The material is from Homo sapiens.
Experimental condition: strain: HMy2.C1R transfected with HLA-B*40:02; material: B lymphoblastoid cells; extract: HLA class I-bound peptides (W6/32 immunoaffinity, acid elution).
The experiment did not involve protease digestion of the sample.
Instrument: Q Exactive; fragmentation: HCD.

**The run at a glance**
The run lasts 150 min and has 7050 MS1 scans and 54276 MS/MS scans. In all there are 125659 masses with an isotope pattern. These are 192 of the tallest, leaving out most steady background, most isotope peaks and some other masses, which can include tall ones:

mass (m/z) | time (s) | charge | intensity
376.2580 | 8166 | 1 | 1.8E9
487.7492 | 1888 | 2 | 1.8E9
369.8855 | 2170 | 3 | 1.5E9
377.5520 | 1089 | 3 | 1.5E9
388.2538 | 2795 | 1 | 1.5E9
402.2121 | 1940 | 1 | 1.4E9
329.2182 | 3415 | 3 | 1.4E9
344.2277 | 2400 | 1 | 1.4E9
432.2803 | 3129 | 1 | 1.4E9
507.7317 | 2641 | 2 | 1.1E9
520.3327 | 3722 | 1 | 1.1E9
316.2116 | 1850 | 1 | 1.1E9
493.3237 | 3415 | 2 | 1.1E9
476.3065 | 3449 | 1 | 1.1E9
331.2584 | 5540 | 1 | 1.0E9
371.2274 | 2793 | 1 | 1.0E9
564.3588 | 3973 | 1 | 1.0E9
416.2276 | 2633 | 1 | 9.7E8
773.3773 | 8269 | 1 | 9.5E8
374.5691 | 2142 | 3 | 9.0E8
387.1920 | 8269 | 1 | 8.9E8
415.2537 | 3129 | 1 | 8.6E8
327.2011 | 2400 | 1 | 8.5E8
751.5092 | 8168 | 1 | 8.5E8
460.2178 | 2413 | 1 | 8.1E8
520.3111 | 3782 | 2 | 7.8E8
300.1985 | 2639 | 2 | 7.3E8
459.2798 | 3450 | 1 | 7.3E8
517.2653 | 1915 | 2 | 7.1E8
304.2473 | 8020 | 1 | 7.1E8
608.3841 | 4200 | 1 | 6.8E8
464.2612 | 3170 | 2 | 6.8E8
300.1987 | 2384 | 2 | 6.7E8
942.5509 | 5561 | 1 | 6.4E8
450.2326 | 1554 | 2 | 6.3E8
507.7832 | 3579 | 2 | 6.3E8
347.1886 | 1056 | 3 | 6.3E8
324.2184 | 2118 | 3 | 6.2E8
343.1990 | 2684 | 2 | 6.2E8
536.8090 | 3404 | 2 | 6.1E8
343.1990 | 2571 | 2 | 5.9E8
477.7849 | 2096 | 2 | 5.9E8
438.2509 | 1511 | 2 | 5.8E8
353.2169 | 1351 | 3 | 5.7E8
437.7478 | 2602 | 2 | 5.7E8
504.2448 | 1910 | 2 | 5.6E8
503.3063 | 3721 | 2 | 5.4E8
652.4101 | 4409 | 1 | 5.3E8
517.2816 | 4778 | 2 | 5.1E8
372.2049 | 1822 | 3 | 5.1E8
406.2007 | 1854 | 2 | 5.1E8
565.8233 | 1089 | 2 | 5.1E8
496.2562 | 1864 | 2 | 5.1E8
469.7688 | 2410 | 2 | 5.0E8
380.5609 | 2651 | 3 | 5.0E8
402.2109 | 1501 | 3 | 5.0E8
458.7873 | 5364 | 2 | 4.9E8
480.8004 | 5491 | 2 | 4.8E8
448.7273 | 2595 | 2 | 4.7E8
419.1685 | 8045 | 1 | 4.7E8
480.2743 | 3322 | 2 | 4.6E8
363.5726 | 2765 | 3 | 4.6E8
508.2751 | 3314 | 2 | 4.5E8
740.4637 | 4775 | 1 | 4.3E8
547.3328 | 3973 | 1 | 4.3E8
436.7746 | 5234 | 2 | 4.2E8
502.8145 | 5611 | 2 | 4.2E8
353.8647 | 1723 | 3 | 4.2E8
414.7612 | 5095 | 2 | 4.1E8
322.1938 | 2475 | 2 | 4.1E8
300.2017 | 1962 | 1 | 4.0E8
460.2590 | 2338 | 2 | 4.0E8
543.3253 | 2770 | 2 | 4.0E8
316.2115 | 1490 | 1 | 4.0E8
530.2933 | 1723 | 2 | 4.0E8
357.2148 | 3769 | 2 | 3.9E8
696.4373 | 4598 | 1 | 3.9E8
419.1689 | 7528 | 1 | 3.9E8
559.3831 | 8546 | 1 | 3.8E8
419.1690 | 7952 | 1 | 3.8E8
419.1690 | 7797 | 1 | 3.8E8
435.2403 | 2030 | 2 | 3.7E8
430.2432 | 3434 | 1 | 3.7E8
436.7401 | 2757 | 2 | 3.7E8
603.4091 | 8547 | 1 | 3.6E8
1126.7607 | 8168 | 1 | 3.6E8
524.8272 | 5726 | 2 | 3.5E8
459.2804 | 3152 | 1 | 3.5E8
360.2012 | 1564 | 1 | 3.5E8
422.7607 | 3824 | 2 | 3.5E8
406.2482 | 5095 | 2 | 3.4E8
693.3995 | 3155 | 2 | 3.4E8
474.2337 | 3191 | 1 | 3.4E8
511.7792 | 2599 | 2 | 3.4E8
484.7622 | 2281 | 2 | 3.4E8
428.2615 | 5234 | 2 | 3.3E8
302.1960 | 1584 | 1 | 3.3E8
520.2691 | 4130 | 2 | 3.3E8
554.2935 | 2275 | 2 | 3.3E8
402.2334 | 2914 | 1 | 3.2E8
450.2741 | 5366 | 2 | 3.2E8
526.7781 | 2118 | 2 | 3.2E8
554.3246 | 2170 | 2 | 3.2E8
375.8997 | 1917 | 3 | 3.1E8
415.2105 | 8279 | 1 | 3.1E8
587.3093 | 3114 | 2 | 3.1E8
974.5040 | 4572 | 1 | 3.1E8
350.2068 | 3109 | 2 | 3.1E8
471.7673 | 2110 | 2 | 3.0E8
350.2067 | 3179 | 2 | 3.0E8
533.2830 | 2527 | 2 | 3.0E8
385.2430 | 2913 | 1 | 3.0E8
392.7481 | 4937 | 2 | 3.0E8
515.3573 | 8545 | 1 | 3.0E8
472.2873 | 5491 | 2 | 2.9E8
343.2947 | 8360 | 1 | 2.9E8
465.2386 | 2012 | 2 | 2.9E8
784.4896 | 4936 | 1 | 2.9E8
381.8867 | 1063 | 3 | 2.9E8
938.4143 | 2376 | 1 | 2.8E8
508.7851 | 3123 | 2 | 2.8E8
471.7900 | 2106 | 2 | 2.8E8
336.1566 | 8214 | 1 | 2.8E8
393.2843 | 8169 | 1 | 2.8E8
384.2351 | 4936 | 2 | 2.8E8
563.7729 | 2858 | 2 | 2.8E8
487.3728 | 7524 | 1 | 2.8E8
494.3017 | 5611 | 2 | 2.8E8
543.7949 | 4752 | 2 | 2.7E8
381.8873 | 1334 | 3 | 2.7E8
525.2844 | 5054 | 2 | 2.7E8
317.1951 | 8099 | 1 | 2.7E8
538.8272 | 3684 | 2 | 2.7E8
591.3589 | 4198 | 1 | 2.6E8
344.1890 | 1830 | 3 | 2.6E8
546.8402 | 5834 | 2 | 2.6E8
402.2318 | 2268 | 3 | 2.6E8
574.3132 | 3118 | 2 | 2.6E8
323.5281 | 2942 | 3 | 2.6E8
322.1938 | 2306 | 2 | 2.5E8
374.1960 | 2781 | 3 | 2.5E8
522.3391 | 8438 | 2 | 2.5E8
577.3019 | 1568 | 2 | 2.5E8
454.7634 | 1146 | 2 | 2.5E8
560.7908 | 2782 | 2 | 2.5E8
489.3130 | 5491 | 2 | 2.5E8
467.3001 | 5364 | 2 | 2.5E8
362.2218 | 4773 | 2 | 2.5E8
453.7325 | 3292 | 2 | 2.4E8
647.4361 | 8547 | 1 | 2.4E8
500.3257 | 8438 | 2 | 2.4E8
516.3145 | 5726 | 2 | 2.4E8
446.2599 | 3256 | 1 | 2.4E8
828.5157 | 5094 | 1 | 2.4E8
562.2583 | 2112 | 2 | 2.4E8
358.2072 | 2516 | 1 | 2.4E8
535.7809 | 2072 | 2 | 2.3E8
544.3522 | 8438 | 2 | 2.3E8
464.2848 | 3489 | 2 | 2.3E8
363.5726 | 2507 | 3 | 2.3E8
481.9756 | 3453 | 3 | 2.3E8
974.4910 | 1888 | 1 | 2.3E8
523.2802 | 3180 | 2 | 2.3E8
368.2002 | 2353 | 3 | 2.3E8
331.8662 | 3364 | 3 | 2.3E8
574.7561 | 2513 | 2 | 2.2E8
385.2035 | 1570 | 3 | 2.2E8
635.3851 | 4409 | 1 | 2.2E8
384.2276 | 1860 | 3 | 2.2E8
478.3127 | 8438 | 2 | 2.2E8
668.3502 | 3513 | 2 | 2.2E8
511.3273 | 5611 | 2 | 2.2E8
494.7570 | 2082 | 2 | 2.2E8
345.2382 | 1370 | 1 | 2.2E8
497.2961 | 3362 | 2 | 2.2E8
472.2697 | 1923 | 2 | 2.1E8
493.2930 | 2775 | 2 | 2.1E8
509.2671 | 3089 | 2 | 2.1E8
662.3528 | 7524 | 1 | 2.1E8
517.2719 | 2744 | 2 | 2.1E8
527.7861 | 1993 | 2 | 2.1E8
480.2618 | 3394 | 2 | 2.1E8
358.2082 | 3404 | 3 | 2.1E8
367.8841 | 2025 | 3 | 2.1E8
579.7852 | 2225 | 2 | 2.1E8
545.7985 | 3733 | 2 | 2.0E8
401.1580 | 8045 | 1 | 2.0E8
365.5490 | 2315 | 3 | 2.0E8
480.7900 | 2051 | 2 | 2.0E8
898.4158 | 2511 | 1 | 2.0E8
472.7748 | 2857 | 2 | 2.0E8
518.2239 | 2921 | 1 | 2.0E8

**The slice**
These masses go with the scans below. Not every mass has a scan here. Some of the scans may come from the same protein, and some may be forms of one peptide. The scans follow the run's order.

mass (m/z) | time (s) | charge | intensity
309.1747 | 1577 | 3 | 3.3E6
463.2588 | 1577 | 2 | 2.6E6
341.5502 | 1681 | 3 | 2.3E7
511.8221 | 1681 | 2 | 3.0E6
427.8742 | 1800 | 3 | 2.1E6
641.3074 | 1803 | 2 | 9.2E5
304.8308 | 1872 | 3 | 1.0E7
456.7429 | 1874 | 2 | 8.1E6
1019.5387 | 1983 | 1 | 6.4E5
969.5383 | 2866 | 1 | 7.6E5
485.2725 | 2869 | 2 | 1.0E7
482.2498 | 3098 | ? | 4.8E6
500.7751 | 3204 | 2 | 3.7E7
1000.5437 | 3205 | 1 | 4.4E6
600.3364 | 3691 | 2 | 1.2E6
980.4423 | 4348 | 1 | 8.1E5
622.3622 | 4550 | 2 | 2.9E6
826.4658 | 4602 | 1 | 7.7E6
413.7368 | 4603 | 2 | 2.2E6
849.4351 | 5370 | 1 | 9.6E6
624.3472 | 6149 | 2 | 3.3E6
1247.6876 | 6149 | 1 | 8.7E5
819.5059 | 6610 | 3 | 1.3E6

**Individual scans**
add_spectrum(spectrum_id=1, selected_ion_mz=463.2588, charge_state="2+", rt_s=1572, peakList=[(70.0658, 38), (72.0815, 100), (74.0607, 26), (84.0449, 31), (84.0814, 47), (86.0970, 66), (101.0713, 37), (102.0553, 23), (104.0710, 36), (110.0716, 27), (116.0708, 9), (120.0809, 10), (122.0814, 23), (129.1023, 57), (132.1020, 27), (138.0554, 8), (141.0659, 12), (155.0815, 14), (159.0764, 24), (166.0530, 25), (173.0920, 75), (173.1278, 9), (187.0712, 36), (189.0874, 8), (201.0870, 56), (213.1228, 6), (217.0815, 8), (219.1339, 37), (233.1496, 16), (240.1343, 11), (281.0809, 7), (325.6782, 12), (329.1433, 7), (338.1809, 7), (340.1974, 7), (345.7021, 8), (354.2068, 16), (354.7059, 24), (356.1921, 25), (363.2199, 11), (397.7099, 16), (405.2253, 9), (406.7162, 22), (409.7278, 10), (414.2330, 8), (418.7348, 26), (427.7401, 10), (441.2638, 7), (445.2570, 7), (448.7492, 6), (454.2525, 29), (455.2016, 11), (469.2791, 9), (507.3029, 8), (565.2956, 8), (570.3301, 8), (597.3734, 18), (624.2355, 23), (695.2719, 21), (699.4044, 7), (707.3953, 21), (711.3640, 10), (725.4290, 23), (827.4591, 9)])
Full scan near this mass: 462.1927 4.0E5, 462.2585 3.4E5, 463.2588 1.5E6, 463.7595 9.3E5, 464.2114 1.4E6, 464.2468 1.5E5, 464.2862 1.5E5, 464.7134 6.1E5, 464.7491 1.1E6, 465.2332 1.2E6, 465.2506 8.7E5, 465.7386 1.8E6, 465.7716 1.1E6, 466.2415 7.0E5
Fragment annotation: 132.1020 -> y1; 219.1339 -> y2; 356.1921 -> y3; 469.2791 -> y4; 597.3734 -> y5; 725.4290 -> y6; 363.2199 -> y6²⁺; 427.7401 -> y7²⁺; 201.0870 -> b2; 329.1433 -> b3; 570.3301 -> b5; 707.3953 -> b6; 397.7099 -> b7²⁺; 338.1809 -> y3-H2O; 354.7059 -> y6-NH3²⁺; 418.7348 -> y7-H2O²⁺; 173.0920 -> a2; 454.2525 -> precursor-H2O²⁺; 507.3029 -> int(QKIH); 84.0449 -> immonium E-H2O; 84.0814 -> immonium K-NH3; 86.0970 -> immonium L/I; 101.0713 -> immonium Q; 102.0553 -> immonium E; 110.0716 -> immonium H
Likeliest peptide: AEQKIHSL
Certainty: 0.99

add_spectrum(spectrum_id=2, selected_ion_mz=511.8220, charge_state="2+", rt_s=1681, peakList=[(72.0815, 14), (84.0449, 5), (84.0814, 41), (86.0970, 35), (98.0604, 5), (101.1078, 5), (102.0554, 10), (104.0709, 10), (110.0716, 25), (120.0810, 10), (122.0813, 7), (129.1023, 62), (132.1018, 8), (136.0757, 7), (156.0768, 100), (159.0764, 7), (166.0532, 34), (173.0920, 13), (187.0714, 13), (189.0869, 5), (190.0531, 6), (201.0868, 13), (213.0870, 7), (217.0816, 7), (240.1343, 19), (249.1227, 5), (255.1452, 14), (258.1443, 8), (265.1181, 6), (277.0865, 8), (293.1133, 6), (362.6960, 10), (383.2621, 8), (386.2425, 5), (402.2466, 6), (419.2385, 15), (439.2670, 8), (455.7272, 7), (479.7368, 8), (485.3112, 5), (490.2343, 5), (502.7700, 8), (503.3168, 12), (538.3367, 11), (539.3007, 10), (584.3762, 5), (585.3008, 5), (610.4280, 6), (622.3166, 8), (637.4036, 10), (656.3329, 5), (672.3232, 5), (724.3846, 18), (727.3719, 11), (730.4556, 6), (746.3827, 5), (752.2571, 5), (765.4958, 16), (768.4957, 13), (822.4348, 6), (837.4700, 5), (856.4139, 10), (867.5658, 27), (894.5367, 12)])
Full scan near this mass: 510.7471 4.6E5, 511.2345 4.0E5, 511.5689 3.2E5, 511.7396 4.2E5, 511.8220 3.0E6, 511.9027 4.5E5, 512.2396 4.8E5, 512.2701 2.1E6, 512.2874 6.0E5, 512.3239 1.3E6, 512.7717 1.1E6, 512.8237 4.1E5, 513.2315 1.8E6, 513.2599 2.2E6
Fragment annotation: 156.0768 -> y1; 255.1452 -> y2; 439.2670 -> y4; 538.3367 -> y5; 637.4036 -> y6; 765.4958 -> y7; 894.5367 -> y8; 258.1443 -> b2; 386.2425 -> b3; 485.3112 -> b4; 584.3762 -> b5; 768.4957 -> b7; 867.5658 -> b8; 240.1343 -> b2-H2O; 101.1078 -> a1; 383.2621 -> int(VVAL); 72.0815 -> immonium V; 84.0449 -> immonium E-H2O; 84.0814 -> immonium K-NH3; 86.0970 -> immonium L/I; 102.0554 -> immonium E; 110.0716 -> immonium H
Likeliest peptide: KEKVVALVH
Certainty: 0.99

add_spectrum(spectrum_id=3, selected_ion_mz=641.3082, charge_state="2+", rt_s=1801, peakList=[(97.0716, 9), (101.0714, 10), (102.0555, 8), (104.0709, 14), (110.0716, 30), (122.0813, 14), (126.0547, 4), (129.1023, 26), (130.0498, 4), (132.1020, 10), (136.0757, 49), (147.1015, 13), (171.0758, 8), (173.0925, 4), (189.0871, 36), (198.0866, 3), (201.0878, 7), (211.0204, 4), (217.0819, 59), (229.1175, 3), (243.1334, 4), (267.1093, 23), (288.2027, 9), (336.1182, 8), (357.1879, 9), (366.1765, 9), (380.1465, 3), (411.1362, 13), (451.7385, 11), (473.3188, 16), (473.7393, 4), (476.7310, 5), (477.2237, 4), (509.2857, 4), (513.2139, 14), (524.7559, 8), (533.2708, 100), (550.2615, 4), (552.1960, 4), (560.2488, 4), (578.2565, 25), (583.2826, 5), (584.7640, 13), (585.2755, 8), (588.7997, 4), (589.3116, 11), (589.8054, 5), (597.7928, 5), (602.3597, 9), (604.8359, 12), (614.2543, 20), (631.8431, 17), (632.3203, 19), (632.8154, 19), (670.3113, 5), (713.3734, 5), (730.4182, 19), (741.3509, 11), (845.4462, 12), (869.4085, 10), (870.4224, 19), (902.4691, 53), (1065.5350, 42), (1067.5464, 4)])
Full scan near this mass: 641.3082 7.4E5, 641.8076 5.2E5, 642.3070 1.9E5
Fragment annotation: 132.1020 -> y1; 288.2027 -> y2; 473.3188 -> y4; 602.3597 -> y5; 730.4182 -> y6; 845.4462 -> y7; 902.4691 -> y8; 451.7385 -> y8²⁺; 1065.5350 -> y9; 533.2708 -> y9²⁺; 597.7928 -> y10²⁺; 217.0819 -> b2; 380.1465 -> b3; 552.1960 -> b5; 524.7559 -> y9-NH3²⁺; 189.0871 -> a2; 336.1182 -> int(YGD); 101.0714 -> immonium Q; 102.0555 -> immonium E; 136.0757 -> immonium Y
Likeliest peptide: SEYGDQEGKRL
Certainty: 0.99

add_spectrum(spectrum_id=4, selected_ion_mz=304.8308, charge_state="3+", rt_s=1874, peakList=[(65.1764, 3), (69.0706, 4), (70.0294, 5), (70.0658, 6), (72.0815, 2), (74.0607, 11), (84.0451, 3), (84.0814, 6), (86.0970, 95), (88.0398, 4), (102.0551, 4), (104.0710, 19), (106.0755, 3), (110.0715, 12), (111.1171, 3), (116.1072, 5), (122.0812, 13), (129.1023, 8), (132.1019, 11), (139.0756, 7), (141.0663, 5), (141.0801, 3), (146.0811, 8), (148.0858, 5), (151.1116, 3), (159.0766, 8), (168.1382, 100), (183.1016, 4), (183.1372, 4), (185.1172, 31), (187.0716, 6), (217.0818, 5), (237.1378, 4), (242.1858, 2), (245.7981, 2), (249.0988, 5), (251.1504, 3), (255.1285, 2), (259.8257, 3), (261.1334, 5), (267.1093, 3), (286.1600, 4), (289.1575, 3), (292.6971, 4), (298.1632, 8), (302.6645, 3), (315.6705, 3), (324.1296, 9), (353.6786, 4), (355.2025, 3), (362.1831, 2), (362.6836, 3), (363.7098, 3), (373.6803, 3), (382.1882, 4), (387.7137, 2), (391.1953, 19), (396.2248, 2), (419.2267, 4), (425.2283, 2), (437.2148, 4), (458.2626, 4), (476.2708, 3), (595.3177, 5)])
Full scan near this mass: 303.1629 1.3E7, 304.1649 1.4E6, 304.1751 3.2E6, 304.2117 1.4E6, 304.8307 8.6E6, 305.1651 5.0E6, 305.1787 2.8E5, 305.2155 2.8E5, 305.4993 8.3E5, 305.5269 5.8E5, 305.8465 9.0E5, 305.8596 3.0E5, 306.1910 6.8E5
Fragment annotation: 132.1019 -> y1; 476.2708 -> y4; 363.7098 -> y6²⁺; 187.0716 -> b2; 324.1296 -> b3; 437.2148 -> b4; 391.1953 -> b7²⁺; 458.2626 -> y4-H2O; 419.2267 -> y7-H2O²⁺; 382.1882 -> b7-H2O²⁺; 159.0766 -> a2; 74.0607 -> immonium T; 84.0451 -> immonium E-H2O; 84.0814 -> immonium K-NH3; 86.0970 -> immonium L/I; 88.0398 -> immonium D; 102.0551 -> immonium E; 110.0715 -> immonium H
Likeliest peptide: GEHLKTDL
Certainty: 0.95

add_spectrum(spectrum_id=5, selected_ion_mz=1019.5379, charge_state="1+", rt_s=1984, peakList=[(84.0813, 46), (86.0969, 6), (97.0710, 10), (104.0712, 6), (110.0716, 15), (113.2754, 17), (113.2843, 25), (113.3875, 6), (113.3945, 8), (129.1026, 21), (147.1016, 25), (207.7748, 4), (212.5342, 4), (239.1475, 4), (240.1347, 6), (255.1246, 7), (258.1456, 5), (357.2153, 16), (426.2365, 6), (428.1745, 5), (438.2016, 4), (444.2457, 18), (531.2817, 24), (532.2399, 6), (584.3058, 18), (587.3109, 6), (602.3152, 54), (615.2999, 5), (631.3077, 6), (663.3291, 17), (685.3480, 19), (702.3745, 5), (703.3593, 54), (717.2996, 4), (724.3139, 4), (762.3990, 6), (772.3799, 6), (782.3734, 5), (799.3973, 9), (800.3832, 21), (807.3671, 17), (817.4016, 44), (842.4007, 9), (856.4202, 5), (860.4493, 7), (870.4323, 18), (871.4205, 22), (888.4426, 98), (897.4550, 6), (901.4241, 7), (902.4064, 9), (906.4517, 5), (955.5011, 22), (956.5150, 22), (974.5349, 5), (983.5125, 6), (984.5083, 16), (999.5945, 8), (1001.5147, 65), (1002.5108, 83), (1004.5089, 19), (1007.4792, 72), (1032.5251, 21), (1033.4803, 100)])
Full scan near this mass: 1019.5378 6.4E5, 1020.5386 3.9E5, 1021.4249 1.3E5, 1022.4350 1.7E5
Fragment annotation: 663.3291 -> y7; 762.3990 -> y8; 258.1456 -> b2; 357.2153 -> b3; 444.2457 -> b4; 531.2817 -> b5; 602.3152 -> b6; 703.3593 -> b7; 817.4016 -> b8; 888.4426 -> b9; 584.3058 -> b6-H2O; 685.3480 -> b7-H2O; 799.3973 -> b8-H2O; 800.3832 -> b8-NH3; 870.4323 -> b9-H2O; 871.4205 -> b9-NH3; 860.4493 -> a9; 1001.5147 -> precursor-H2O; 1002.5108 -> precursor-NH3; 84.0813 -> immonium K-NH3; 86.0969 -> immonium L/I
Likeliest peptide: KEVSSATNAL
Certainty: 0.99

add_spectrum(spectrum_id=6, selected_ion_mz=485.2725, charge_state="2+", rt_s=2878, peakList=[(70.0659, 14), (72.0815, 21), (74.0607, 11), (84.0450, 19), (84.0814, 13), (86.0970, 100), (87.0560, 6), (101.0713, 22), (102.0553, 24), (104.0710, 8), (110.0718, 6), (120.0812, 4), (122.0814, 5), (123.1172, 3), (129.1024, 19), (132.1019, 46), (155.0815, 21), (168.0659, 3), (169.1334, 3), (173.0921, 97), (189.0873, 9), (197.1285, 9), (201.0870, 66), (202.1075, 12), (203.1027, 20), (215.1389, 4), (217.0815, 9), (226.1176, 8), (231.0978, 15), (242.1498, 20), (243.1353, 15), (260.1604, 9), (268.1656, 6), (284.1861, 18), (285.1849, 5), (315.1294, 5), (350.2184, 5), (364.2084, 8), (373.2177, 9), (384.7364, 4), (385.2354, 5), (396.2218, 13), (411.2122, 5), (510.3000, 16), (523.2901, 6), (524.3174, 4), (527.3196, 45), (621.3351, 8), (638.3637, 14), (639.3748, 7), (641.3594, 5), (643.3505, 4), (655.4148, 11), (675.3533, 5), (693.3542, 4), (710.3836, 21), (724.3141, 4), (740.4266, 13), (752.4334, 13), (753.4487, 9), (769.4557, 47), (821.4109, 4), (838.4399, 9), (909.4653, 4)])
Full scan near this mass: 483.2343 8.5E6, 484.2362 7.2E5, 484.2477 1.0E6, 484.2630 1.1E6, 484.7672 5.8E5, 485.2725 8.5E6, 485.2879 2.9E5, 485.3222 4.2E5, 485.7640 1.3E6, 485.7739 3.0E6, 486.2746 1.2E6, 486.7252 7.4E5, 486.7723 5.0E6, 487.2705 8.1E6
Fragment annotation: 132.1019 -> y1; 260.1604 -> y2; 527.3196 -> y5; 655.4148 -> y6; 769.4557 -> y7; 385.2354 -> y7²⁺; 201.0870 -> b2; 315.1294 -> b3; 710.3836 -> b7; 838.4399 -> b8; 242.1498 -> y2-H2O; 243.1353 -> y2-NH3; 752.4334 -> y7-NH3; 693.3542 -> b7-NH3; 821.4109 -> b8-NH3; 411.2122 -> b8-NH3²⁺; 173.0921 -> a2; 155.0815 -> int(PG); 268.1656 -> int(PGL); 396.2218 -> int(PGLQ); 70.0659 -> immonium P; 84.0450 -> immonium E-H2O; 84.0814 -> immonium K-NH3; 86.0970 -> immonium L/I; 87.0560 -> immonium N; 101.0713 -> immonium Q; 102.0553 -> immonium E
Likeliest peptide: AENKPGLQI
Certainty: 0.99

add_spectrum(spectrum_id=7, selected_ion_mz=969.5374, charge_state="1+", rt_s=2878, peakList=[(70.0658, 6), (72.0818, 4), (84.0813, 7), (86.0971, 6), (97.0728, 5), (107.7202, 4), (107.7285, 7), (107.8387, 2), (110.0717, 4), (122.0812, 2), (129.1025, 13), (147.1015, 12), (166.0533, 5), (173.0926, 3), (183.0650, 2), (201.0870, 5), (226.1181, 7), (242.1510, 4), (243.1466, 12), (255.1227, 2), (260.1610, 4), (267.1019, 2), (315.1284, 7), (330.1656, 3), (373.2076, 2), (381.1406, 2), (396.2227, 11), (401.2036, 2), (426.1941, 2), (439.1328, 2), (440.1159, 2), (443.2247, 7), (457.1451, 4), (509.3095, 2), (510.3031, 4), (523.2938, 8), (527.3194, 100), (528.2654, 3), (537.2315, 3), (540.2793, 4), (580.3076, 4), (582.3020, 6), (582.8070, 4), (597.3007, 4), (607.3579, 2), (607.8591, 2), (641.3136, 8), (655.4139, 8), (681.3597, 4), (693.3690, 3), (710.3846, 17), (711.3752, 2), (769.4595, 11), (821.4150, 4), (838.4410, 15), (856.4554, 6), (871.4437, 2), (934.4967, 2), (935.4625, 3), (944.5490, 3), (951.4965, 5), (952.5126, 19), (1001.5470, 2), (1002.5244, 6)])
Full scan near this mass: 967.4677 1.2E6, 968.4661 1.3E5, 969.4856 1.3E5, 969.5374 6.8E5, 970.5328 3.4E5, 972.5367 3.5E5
The same neutral mass as scan 6, at another charge and at about the same time. The peaks in common include scan 6's b2, b3, b7, b8, y2, y5, y6 and y7.
Fragment annotation: 260.1610 -> y2; 527.3194 -> y5; 655.4139 -> y6; 769.4595 -> y7; 201.0870 -> b2; 315.1284 -> b3; 443.2247 -> b4; 540.2793 -> b5; 597.3007 -> b6; 710.3846 -> b7; 838.4410 -> b8; 242.1510 -> y2-H2O; 426.1941 -> b4-NH3; 821.4150 -> b8-NH3; 173.0926 -> a2; 952.5126 -> precursor-NH3; 243.1466 -> int(NK); 396.2227 -> int(PGLQ); 70.0658 -> immonium P; 84.0813 -> immonium K-NH3; 86.0971 -> immonium L/I
Likeliest peptide: AENKPGLQI
Certainty: 0.99

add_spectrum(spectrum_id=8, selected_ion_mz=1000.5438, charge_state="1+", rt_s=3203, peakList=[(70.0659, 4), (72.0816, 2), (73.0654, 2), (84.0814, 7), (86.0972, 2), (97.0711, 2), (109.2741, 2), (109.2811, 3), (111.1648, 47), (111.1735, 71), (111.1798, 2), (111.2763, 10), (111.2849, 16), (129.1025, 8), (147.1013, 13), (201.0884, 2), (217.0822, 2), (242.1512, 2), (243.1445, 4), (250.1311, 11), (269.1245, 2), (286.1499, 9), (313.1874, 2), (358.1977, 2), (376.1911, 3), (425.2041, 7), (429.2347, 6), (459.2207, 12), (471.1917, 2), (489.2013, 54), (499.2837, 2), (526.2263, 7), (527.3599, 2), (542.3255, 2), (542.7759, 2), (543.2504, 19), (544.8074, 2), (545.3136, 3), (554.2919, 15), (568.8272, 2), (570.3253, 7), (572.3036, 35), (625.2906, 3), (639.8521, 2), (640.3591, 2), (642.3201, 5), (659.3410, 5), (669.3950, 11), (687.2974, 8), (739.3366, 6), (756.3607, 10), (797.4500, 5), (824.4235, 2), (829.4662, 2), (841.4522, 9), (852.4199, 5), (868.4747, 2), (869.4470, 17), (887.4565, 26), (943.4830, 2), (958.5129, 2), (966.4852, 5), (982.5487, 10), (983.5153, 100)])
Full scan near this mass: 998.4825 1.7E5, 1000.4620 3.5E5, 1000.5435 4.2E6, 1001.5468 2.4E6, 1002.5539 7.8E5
Fragment annotation: 286.1499 -> b2; 543.2504 -> b4; 642.3201 -> b5; 756.3607 -> b6; 869.4470 -> b7; 526.2263 -> b4-NH3; 625.2906 -> b5-NH3; 739.3366 -> b6-NH3; 852.4199 -> b7-NH3; 841.4522 -> a7; 983.5153 -> precursor-NH3; 72.0816 -> immonium V; 86.0972 -> immonium L/I
Likeliest peptide: REQEVNIL
Certainty: 0.95

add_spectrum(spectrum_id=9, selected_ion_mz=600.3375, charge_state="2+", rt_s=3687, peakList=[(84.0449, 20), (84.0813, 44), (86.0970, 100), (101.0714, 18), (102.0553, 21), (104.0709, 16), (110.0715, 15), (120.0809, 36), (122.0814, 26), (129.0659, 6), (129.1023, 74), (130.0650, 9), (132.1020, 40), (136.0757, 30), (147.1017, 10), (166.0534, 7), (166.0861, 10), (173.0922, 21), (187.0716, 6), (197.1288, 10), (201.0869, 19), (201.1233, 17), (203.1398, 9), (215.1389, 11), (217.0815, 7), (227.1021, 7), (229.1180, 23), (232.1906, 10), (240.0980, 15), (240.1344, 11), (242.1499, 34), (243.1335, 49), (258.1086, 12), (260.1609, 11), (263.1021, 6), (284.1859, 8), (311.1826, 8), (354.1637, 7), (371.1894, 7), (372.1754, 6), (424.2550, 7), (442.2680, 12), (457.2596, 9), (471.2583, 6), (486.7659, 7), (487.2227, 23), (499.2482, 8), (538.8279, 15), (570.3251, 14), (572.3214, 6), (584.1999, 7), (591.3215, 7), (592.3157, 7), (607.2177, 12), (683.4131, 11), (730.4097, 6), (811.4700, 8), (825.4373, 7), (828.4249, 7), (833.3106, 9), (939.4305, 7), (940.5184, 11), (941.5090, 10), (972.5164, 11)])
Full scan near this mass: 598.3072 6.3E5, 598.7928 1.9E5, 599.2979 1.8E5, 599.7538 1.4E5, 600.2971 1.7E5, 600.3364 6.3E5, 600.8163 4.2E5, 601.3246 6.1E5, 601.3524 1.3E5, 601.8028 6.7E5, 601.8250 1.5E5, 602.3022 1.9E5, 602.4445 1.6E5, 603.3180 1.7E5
Fragment annotation: 132.1020 -> y1; 260.1609 -> y2; 201.0869 -> b2; 442.2680 -> b4; 570.3251 -> b5; 683.4131 -> b6; 811.4700 -> b7; 940.5184 -> b8; 242.1499 -> y2-H2O; 243.1335 -> y2-NH3; 371.1894 -> y3-H2O; 372.1754 -> y3-NH3; 499.2482 -> y4-H2O; 424.2550 -> b4-H2O; 173.0922 -> a2; 84.0449 -> immonium E-H2O; 84.0813 -> immonium K-NH3; 86.0970 -> immonium L/I; 101.0714 -> immonium Q; 102.0553 -> immonium E
Likeliest peptide: AEKLQLQEQL
Certainty: 0.99

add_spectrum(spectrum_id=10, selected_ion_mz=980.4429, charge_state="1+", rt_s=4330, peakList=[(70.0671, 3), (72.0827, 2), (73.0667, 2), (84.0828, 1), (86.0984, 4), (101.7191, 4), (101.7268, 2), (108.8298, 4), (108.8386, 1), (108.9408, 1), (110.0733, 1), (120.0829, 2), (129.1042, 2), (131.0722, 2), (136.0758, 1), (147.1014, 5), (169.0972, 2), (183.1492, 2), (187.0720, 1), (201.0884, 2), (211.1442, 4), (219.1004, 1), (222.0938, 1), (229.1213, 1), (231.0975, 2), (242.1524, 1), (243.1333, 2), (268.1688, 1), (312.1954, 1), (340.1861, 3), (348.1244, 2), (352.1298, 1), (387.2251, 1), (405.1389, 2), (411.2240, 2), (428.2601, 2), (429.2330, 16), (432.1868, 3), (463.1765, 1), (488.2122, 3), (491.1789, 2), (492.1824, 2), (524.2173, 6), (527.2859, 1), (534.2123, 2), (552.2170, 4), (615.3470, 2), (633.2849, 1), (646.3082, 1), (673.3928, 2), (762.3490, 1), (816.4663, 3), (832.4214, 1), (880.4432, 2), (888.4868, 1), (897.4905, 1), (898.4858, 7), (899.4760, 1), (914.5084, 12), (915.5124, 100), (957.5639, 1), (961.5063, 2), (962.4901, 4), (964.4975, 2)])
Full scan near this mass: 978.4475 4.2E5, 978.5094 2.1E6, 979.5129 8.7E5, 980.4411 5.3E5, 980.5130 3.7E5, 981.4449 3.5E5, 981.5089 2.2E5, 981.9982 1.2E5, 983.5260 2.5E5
Fragment annotation: 219.1004 -> y2; 429.2330 -> y4; 201.0884 -> b2; 348.1244 -> b3; 405.1389 -> b4; 552.2170 -> b5; 762.3490 -> b7; 411.2240 -> y4-H2O; 534.2123 -> b5-H2O; 524.2173 -> a5; 70.0671 -> immonium P; 86.0984 -> immonium L/I; 120.0829 -> immonium F
Likeliest peptide: AEM(+15.99)GFPLEA
Certainty: 0.99

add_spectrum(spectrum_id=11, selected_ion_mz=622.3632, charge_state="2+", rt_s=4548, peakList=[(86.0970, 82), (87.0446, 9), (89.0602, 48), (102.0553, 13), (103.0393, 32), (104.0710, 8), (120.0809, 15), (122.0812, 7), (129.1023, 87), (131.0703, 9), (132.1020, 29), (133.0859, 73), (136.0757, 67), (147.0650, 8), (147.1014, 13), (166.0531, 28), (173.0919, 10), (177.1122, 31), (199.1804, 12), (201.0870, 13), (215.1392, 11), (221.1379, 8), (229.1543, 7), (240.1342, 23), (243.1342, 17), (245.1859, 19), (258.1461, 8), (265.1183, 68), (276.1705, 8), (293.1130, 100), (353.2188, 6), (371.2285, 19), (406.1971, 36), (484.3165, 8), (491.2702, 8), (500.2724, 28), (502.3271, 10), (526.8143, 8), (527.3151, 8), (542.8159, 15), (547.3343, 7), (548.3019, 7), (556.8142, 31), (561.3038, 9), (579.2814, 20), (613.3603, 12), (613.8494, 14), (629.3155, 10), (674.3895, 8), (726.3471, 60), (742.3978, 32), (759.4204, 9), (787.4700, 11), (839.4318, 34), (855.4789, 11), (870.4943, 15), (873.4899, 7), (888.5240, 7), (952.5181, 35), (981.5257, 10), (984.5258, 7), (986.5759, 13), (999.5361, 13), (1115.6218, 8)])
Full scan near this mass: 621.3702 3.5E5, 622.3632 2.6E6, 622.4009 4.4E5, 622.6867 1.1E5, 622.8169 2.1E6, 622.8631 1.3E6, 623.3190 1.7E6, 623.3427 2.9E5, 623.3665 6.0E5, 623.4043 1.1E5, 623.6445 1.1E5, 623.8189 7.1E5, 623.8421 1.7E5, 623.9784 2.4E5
Fragment annotation: 132.1020 -> y1; 245.1859 -> y2; 502.3271 -> y4; 873.4899 -> y7; 986.5759 -> y8; 1115.6218 -> y9; 258.1461 -> b2; 371.2285 -> b3; 500.2724 -> b4; 629.3155 -> b5; 742.3978 -> b6; 870.4943 -> b7; 999.5361 -> b8; 556.8142 -> b9²⁺; 484.3165 -> y4-H2O; 855.4789 -> y7-H2O; 240.1342 -> b2-H2O; 353.2188 -> b3-H2O; 981.5257 -> b8-H2O; 491.2702 -> b8-H2O²⁺; 548.3019 -> b9-NH3²⁺; 613.3603 -> precursor-H2O²⁺; 613.8494 -> precursor-NH3²⁺; 86.0970 -> immonium L/I; 102.0553 -> immonium E
Likeliest peptide: KEIEELKELL
Certainty: 0.99
Probable co-eluting peptide: YELLFKEGVM(+15.99) [z=2] - 166.0531 -> y1; 293.1130 -> b2; 406.1971 -> b3; 579.2814 -> y5; 726.3471 -> y6; 839.4318 -> y7; 952.5181 -> y8

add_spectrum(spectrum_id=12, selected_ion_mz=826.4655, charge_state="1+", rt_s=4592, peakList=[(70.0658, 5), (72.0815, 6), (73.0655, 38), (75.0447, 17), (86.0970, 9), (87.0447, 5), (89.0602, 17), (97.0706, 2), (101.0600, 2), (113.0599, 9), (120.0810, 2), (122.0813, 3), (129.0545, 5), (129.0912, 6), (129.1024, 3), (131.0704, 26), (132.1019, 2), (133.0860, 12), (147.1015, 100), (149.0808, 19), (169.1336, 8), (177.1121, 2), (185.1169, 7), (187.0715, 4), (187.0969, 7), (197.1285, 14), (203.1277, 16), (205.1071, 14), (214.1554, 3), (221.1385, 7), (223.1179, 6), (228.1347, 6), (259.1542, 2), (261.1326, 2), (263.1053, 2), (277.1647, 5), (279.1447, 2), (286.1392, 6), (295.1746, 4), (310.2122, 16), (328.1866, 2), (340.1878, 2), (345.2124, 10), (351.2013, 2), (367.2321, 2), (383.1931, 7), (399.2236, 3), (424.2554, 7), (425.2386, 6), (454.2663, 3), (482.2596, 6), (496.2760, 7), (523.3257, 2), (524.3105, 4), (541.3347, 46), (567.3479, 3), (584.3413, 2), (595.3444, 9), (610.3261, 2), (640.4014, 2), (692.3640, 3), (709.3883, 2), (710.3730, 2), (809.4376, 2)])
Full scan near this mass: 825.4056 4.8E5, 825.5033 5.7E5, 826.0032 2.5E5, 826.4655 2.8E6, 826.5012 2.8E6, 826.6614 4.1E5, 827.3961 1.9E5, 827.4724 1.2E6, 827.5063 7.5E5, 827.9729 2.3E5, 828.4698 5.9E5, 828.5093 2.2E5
Fragment annotation: 345.2124 -> y3; 541.3347 -> y5; 640.4014 -> y6; 187.0715 -> b2; 286.1392 -> b3; 383.1931 -> b4; 482.2596 -> b5; 595.3444 -> b6; 709.3883 -> b7; 524.3105 -> y5-NH3; 692.3640 -> b7-NH3; 454.2663 -> a5; 567.3479 -> a6; 809.4376 -> precursor-NH3; 310.2122 -> int(PVL); 424.2554 -> int(PVLN); 425.2386 -> int(EVPV); 70.0658 -> immonium P; 72.0815 -> immonium V; 86.0970 -> immonium L/I
Likeliest peptide: GEVPVLNV
Certainty: 0.99

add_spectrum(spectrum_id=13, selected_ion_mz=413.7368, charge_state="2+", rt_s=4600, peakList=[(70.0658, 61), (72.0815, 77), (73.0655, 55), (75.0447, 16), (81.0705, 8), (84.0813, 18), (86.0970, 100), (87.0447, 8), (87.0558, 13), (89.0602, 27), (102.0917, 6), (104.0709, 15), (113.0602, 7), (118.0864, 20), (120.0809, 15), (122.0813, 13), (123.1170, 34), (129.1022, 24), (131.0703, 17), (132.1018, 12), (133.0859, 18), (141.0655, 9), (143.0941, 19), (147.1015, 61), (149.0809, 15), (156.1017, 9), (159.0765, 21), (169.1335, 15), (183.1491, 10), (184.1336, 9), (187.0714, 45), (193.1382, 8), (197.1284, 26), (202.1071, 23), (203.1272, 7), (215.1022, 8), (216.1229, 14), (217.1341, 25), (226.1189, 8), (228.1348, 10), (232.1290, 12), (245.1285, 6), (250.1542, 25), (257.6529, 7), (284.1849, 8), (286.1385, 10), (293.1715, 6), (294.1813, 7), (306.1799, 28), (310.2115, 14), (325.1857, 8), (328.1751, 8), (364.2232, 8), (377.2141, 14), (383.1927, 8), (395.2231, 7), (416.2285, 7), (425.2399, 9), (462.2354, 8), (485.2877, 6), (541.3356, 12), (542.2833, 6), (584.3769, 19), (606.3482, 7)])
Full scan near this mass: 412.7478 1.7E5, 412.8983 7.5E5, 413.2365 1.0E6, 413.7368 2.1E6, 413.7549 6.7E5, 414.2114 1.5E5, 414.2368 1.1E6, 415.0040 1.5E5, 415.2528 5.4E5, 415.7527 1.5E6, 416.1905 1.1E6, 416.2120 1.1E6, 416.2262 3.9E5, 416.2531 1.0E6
The same neutral mass as scan 12, at another charge and at about the same time. Recurring here: scan 12's b2, b3, b4 and y5.
Fragment annotation: 118.0864 -> y1; 232.1290 -> y2; 541.3356 -> y5; 187.0714 -> b2; 286.1385 -> b3; 383.1927 -> b4; 215.1022 -> y2-NH3; 159.0765 -> a2; 310.2115 -> int(PVL); 425.2399 -> int(EVPV); 70.0658 -> immonium P; 72.0815 -> immonium V; 86.0970 -> immonium L/I; 87.0558 -> immonium N
Likeliest peptide: GEVPVLNV
Certainty: 0.99

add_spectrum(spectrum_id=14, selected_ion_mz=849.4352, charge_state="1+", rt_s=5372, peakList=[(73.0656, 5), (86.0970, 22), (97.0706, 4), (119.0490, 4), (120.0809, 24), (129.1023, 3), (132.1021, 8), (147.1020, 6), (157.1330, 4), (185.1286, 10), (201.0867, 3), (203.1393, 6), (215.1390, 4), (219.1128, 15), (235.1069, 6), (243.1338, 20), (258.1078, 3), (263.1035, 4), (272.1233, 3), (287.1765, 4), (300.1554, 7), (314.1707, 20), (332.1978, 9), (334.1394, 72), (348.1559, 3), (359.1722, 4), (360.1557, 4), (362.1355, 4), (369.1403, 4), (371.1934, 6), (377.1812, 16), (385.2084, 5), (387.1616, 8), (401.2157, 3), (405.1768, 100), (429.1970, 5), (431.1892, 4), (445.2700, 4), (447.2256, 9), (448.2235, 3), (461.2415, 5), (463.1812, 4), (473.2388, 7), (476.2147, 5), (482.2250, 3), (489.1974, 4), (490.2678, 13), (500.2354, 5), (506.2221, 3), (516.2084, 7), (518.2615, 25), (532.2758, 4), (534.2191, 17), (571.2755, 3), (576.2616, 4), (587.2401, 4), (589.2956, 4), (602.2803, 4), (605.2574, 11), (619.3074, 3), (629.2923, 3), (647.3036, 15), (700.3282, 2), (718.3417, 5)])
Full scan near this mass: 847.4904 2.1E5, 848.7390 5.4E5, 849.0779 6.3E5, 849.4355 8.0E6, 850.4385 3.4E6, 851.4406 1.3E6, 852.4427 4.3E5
Fragment annotation: 132.1021 -> y1; 203.1393 -> y2; 445.2700 -> y4; 334.1394 -> b3; 405.1768 -> b4; 518.2615 -> b5; 647.3036 -> b6; 718.3417 -> b7; 185.1286 -> y2-H2O; 314.1707 -> y3-H2O; 629.2923 -> b6-H2O; 700.3282 -> b7-H2O; 377.1812 -> a4; 490.2678 -> a5; 619.3074 -> a6; 201.0867 -> int(EA); 215.1390 -> int(IE-CO); 219.1128 -> int(FA); 235.1069 -> int(DF-CO); 243.1338 -> int(IE); 263.1035 -> int(DF); 332.1978 -> int(FAI); 385.2084 -> int(AIEA); 447.2256 -> int(DFAI); 461.2415 -> int(FAIE); 86.0970 -> immonium L/I; 120.0809 -> immonium F
Likeliest peptide: ADFAIEAL
Certainty: 0.60
Also possible: ADFALEAL, 0.30

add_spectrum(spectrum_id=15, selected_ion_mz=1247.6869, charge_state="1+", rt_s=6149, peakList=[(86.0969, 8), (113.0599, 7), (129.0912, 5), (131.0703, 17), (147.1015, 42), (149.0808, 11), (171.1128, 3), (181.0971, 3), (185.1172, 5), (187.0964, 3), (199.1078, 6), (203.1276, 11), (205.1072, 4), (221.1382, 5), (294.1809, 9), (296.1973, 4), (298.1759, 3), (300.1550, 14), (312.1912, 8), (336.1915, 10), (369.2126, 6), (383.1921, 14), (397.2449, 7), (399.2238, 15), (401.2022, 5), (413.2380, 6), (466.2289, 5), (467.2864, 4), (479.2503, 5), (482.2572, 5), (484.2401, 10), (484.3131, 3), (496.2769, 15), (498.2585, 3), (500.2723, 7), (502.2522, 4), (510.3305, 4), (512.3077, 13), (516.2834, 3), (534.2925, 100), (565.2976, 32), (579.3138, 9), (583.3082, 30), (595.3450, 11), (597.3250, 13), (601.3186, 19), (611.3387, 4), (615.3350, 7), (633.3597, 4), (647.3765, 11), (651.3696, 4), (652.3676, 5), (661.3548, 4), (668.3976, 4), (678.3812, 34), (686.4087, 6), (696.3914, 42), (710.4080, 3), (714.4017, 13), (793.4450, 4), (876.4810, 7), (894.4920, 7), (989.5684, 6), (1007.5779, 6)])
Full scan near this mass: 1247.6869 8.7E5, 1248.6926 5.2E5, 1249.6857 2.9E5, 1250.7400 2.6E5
Fragment annotation: 336.1915 -> y3; 534.2925 -> y5; 647.3765 -> y6; 300.1550 -> b3; 399.2238 -> b4; 500.2723 -> b5; 601.3186 -> b6; 714.4017 -> b7; 583.3082 -> b6-H2O; 696.3914 -> b7-H2O; 793.4450 -> b8-H2O; 894.4920 -> b9-H2O; 1007.5779 -> b10-H2O; 686.4087 -> a7; 171.1128 -> int(IG); 181.0971 -> int(PT-H2O); 199.1078 -> int(PT); 294.1809 -> int(TIP-H2O); 312.1912 -> int(TIP); 369.2126 -> int(PTIG); 413.2380 -> int(TTIP); 86.0969 -> immonium L/I
Likeliest peptide: GEIVTTIPTIGF
Certainty: 0.99

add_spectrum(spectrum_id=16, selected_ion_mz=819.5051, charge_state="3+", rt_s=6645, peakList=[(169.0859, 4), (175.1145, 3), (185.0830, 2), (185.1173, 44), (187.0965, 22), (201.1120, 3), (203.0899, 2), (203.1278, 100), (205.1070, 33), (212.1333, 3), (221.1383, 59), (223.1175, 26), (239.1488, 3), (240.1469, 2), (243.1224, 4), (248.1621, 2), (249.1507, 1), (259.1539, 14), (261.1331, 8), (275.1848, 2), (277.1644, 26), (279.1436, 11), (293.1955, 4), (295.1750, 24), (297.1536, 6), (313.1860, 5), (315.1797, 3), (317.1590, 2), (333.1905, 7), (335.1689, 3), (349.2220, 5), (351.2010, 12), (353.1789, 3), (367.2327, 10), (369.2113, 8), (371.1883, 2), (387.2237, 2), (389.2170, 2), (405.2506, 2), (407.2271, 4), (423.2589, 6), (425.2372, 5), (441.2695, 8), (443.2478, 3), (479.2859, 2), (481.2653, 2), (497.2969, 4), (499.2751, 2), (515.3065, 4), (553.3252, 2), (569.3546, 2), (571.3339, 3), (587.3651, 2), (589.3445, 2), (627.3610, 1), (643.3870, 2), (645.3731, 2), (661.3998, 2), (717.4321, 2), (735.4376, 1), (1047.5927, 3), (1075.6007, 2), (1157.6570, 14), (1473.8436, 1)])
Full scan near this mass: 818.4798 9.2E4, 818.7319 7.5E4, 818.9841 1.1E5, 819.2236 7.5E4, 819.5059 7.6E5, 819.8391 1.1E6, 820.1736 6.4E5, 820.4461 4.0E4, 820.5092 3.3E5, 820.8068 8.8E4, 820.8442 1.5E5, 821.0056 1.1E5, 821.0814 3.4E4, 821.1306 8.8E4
Fragment annotation: no assignments
Likeliest peptide: unknown

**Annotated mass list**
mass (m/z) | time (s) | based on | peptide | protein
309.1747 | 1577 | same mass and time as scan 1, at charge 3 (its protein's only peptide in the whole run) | AEQKIHSL | RGS12 (rests on one peptide)
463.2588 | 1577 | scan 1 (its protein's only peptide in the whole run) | AEQKIHSL | RGS12 (rests on one peptide)
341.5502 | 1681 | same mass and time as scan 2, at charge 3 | KEKVVALVH | IL32
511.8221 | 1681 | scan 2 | KEKVVALVH | IL32
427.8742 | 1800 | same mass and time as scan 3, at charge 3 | SEYGDQEGKRL | EXO1
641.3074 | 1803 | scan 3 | SEYGDQEGKRL | EXO1
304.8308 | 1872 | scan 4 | GEHLKTDL | MYH9
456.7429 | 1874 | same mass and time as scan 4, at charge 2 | GEHLKTDL | MYH9
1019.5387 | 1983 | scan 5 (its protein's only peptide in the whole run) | KEVSSATNAL | SNRPA (rests on one peptide)
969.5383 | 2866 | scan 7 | AENKPGLQI | EXO1
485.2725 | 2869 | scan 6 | AENKPGLQI | EXO1
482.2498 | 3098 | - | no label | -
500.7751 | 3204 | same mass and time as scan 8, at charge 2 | REQEVNIL | MYH9
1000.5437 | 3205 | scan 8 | REQEVNIL | MYH9
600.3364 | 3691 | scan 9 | AEKLQLQEQL | MYH9
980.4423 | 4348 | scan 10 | AEM(+15.99)GFPLEA | USP13
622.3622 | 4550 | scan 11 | KEIEELKELL | NASP
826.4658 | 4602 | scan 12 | GEVPVLNV | ABCE1
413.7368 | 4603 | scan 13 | GEVPVLNV | ABCE1
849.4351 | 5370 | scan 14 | ADFAIEAL (I or L uncertain) | MYH9 (or a close relative)
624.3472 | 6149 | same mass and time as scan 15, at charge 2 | GEIVTTIPTIGF | ARF1 (or a close relative)
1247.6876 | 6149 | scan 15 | GEIVTTIPTIGF | ARF1 (or a close relative)
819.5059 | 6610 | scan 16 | no label | -

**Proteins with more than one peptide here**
- Scans 3, 6 and 7: 2 peptides of Exonuclease 1 (EXO1, Q9UQ84). These scans cover residues 540-550 and 781-789 of its 846 residues.
- Scans 4, 8, 9 and 14: 4 peptides of Myosin-9 (MYH9, P35579). These scans cover residues 285-292, 410-417, 880-889 and 1165-1172 of its 1960 residues. 1 of the peptides could also come from a close relative.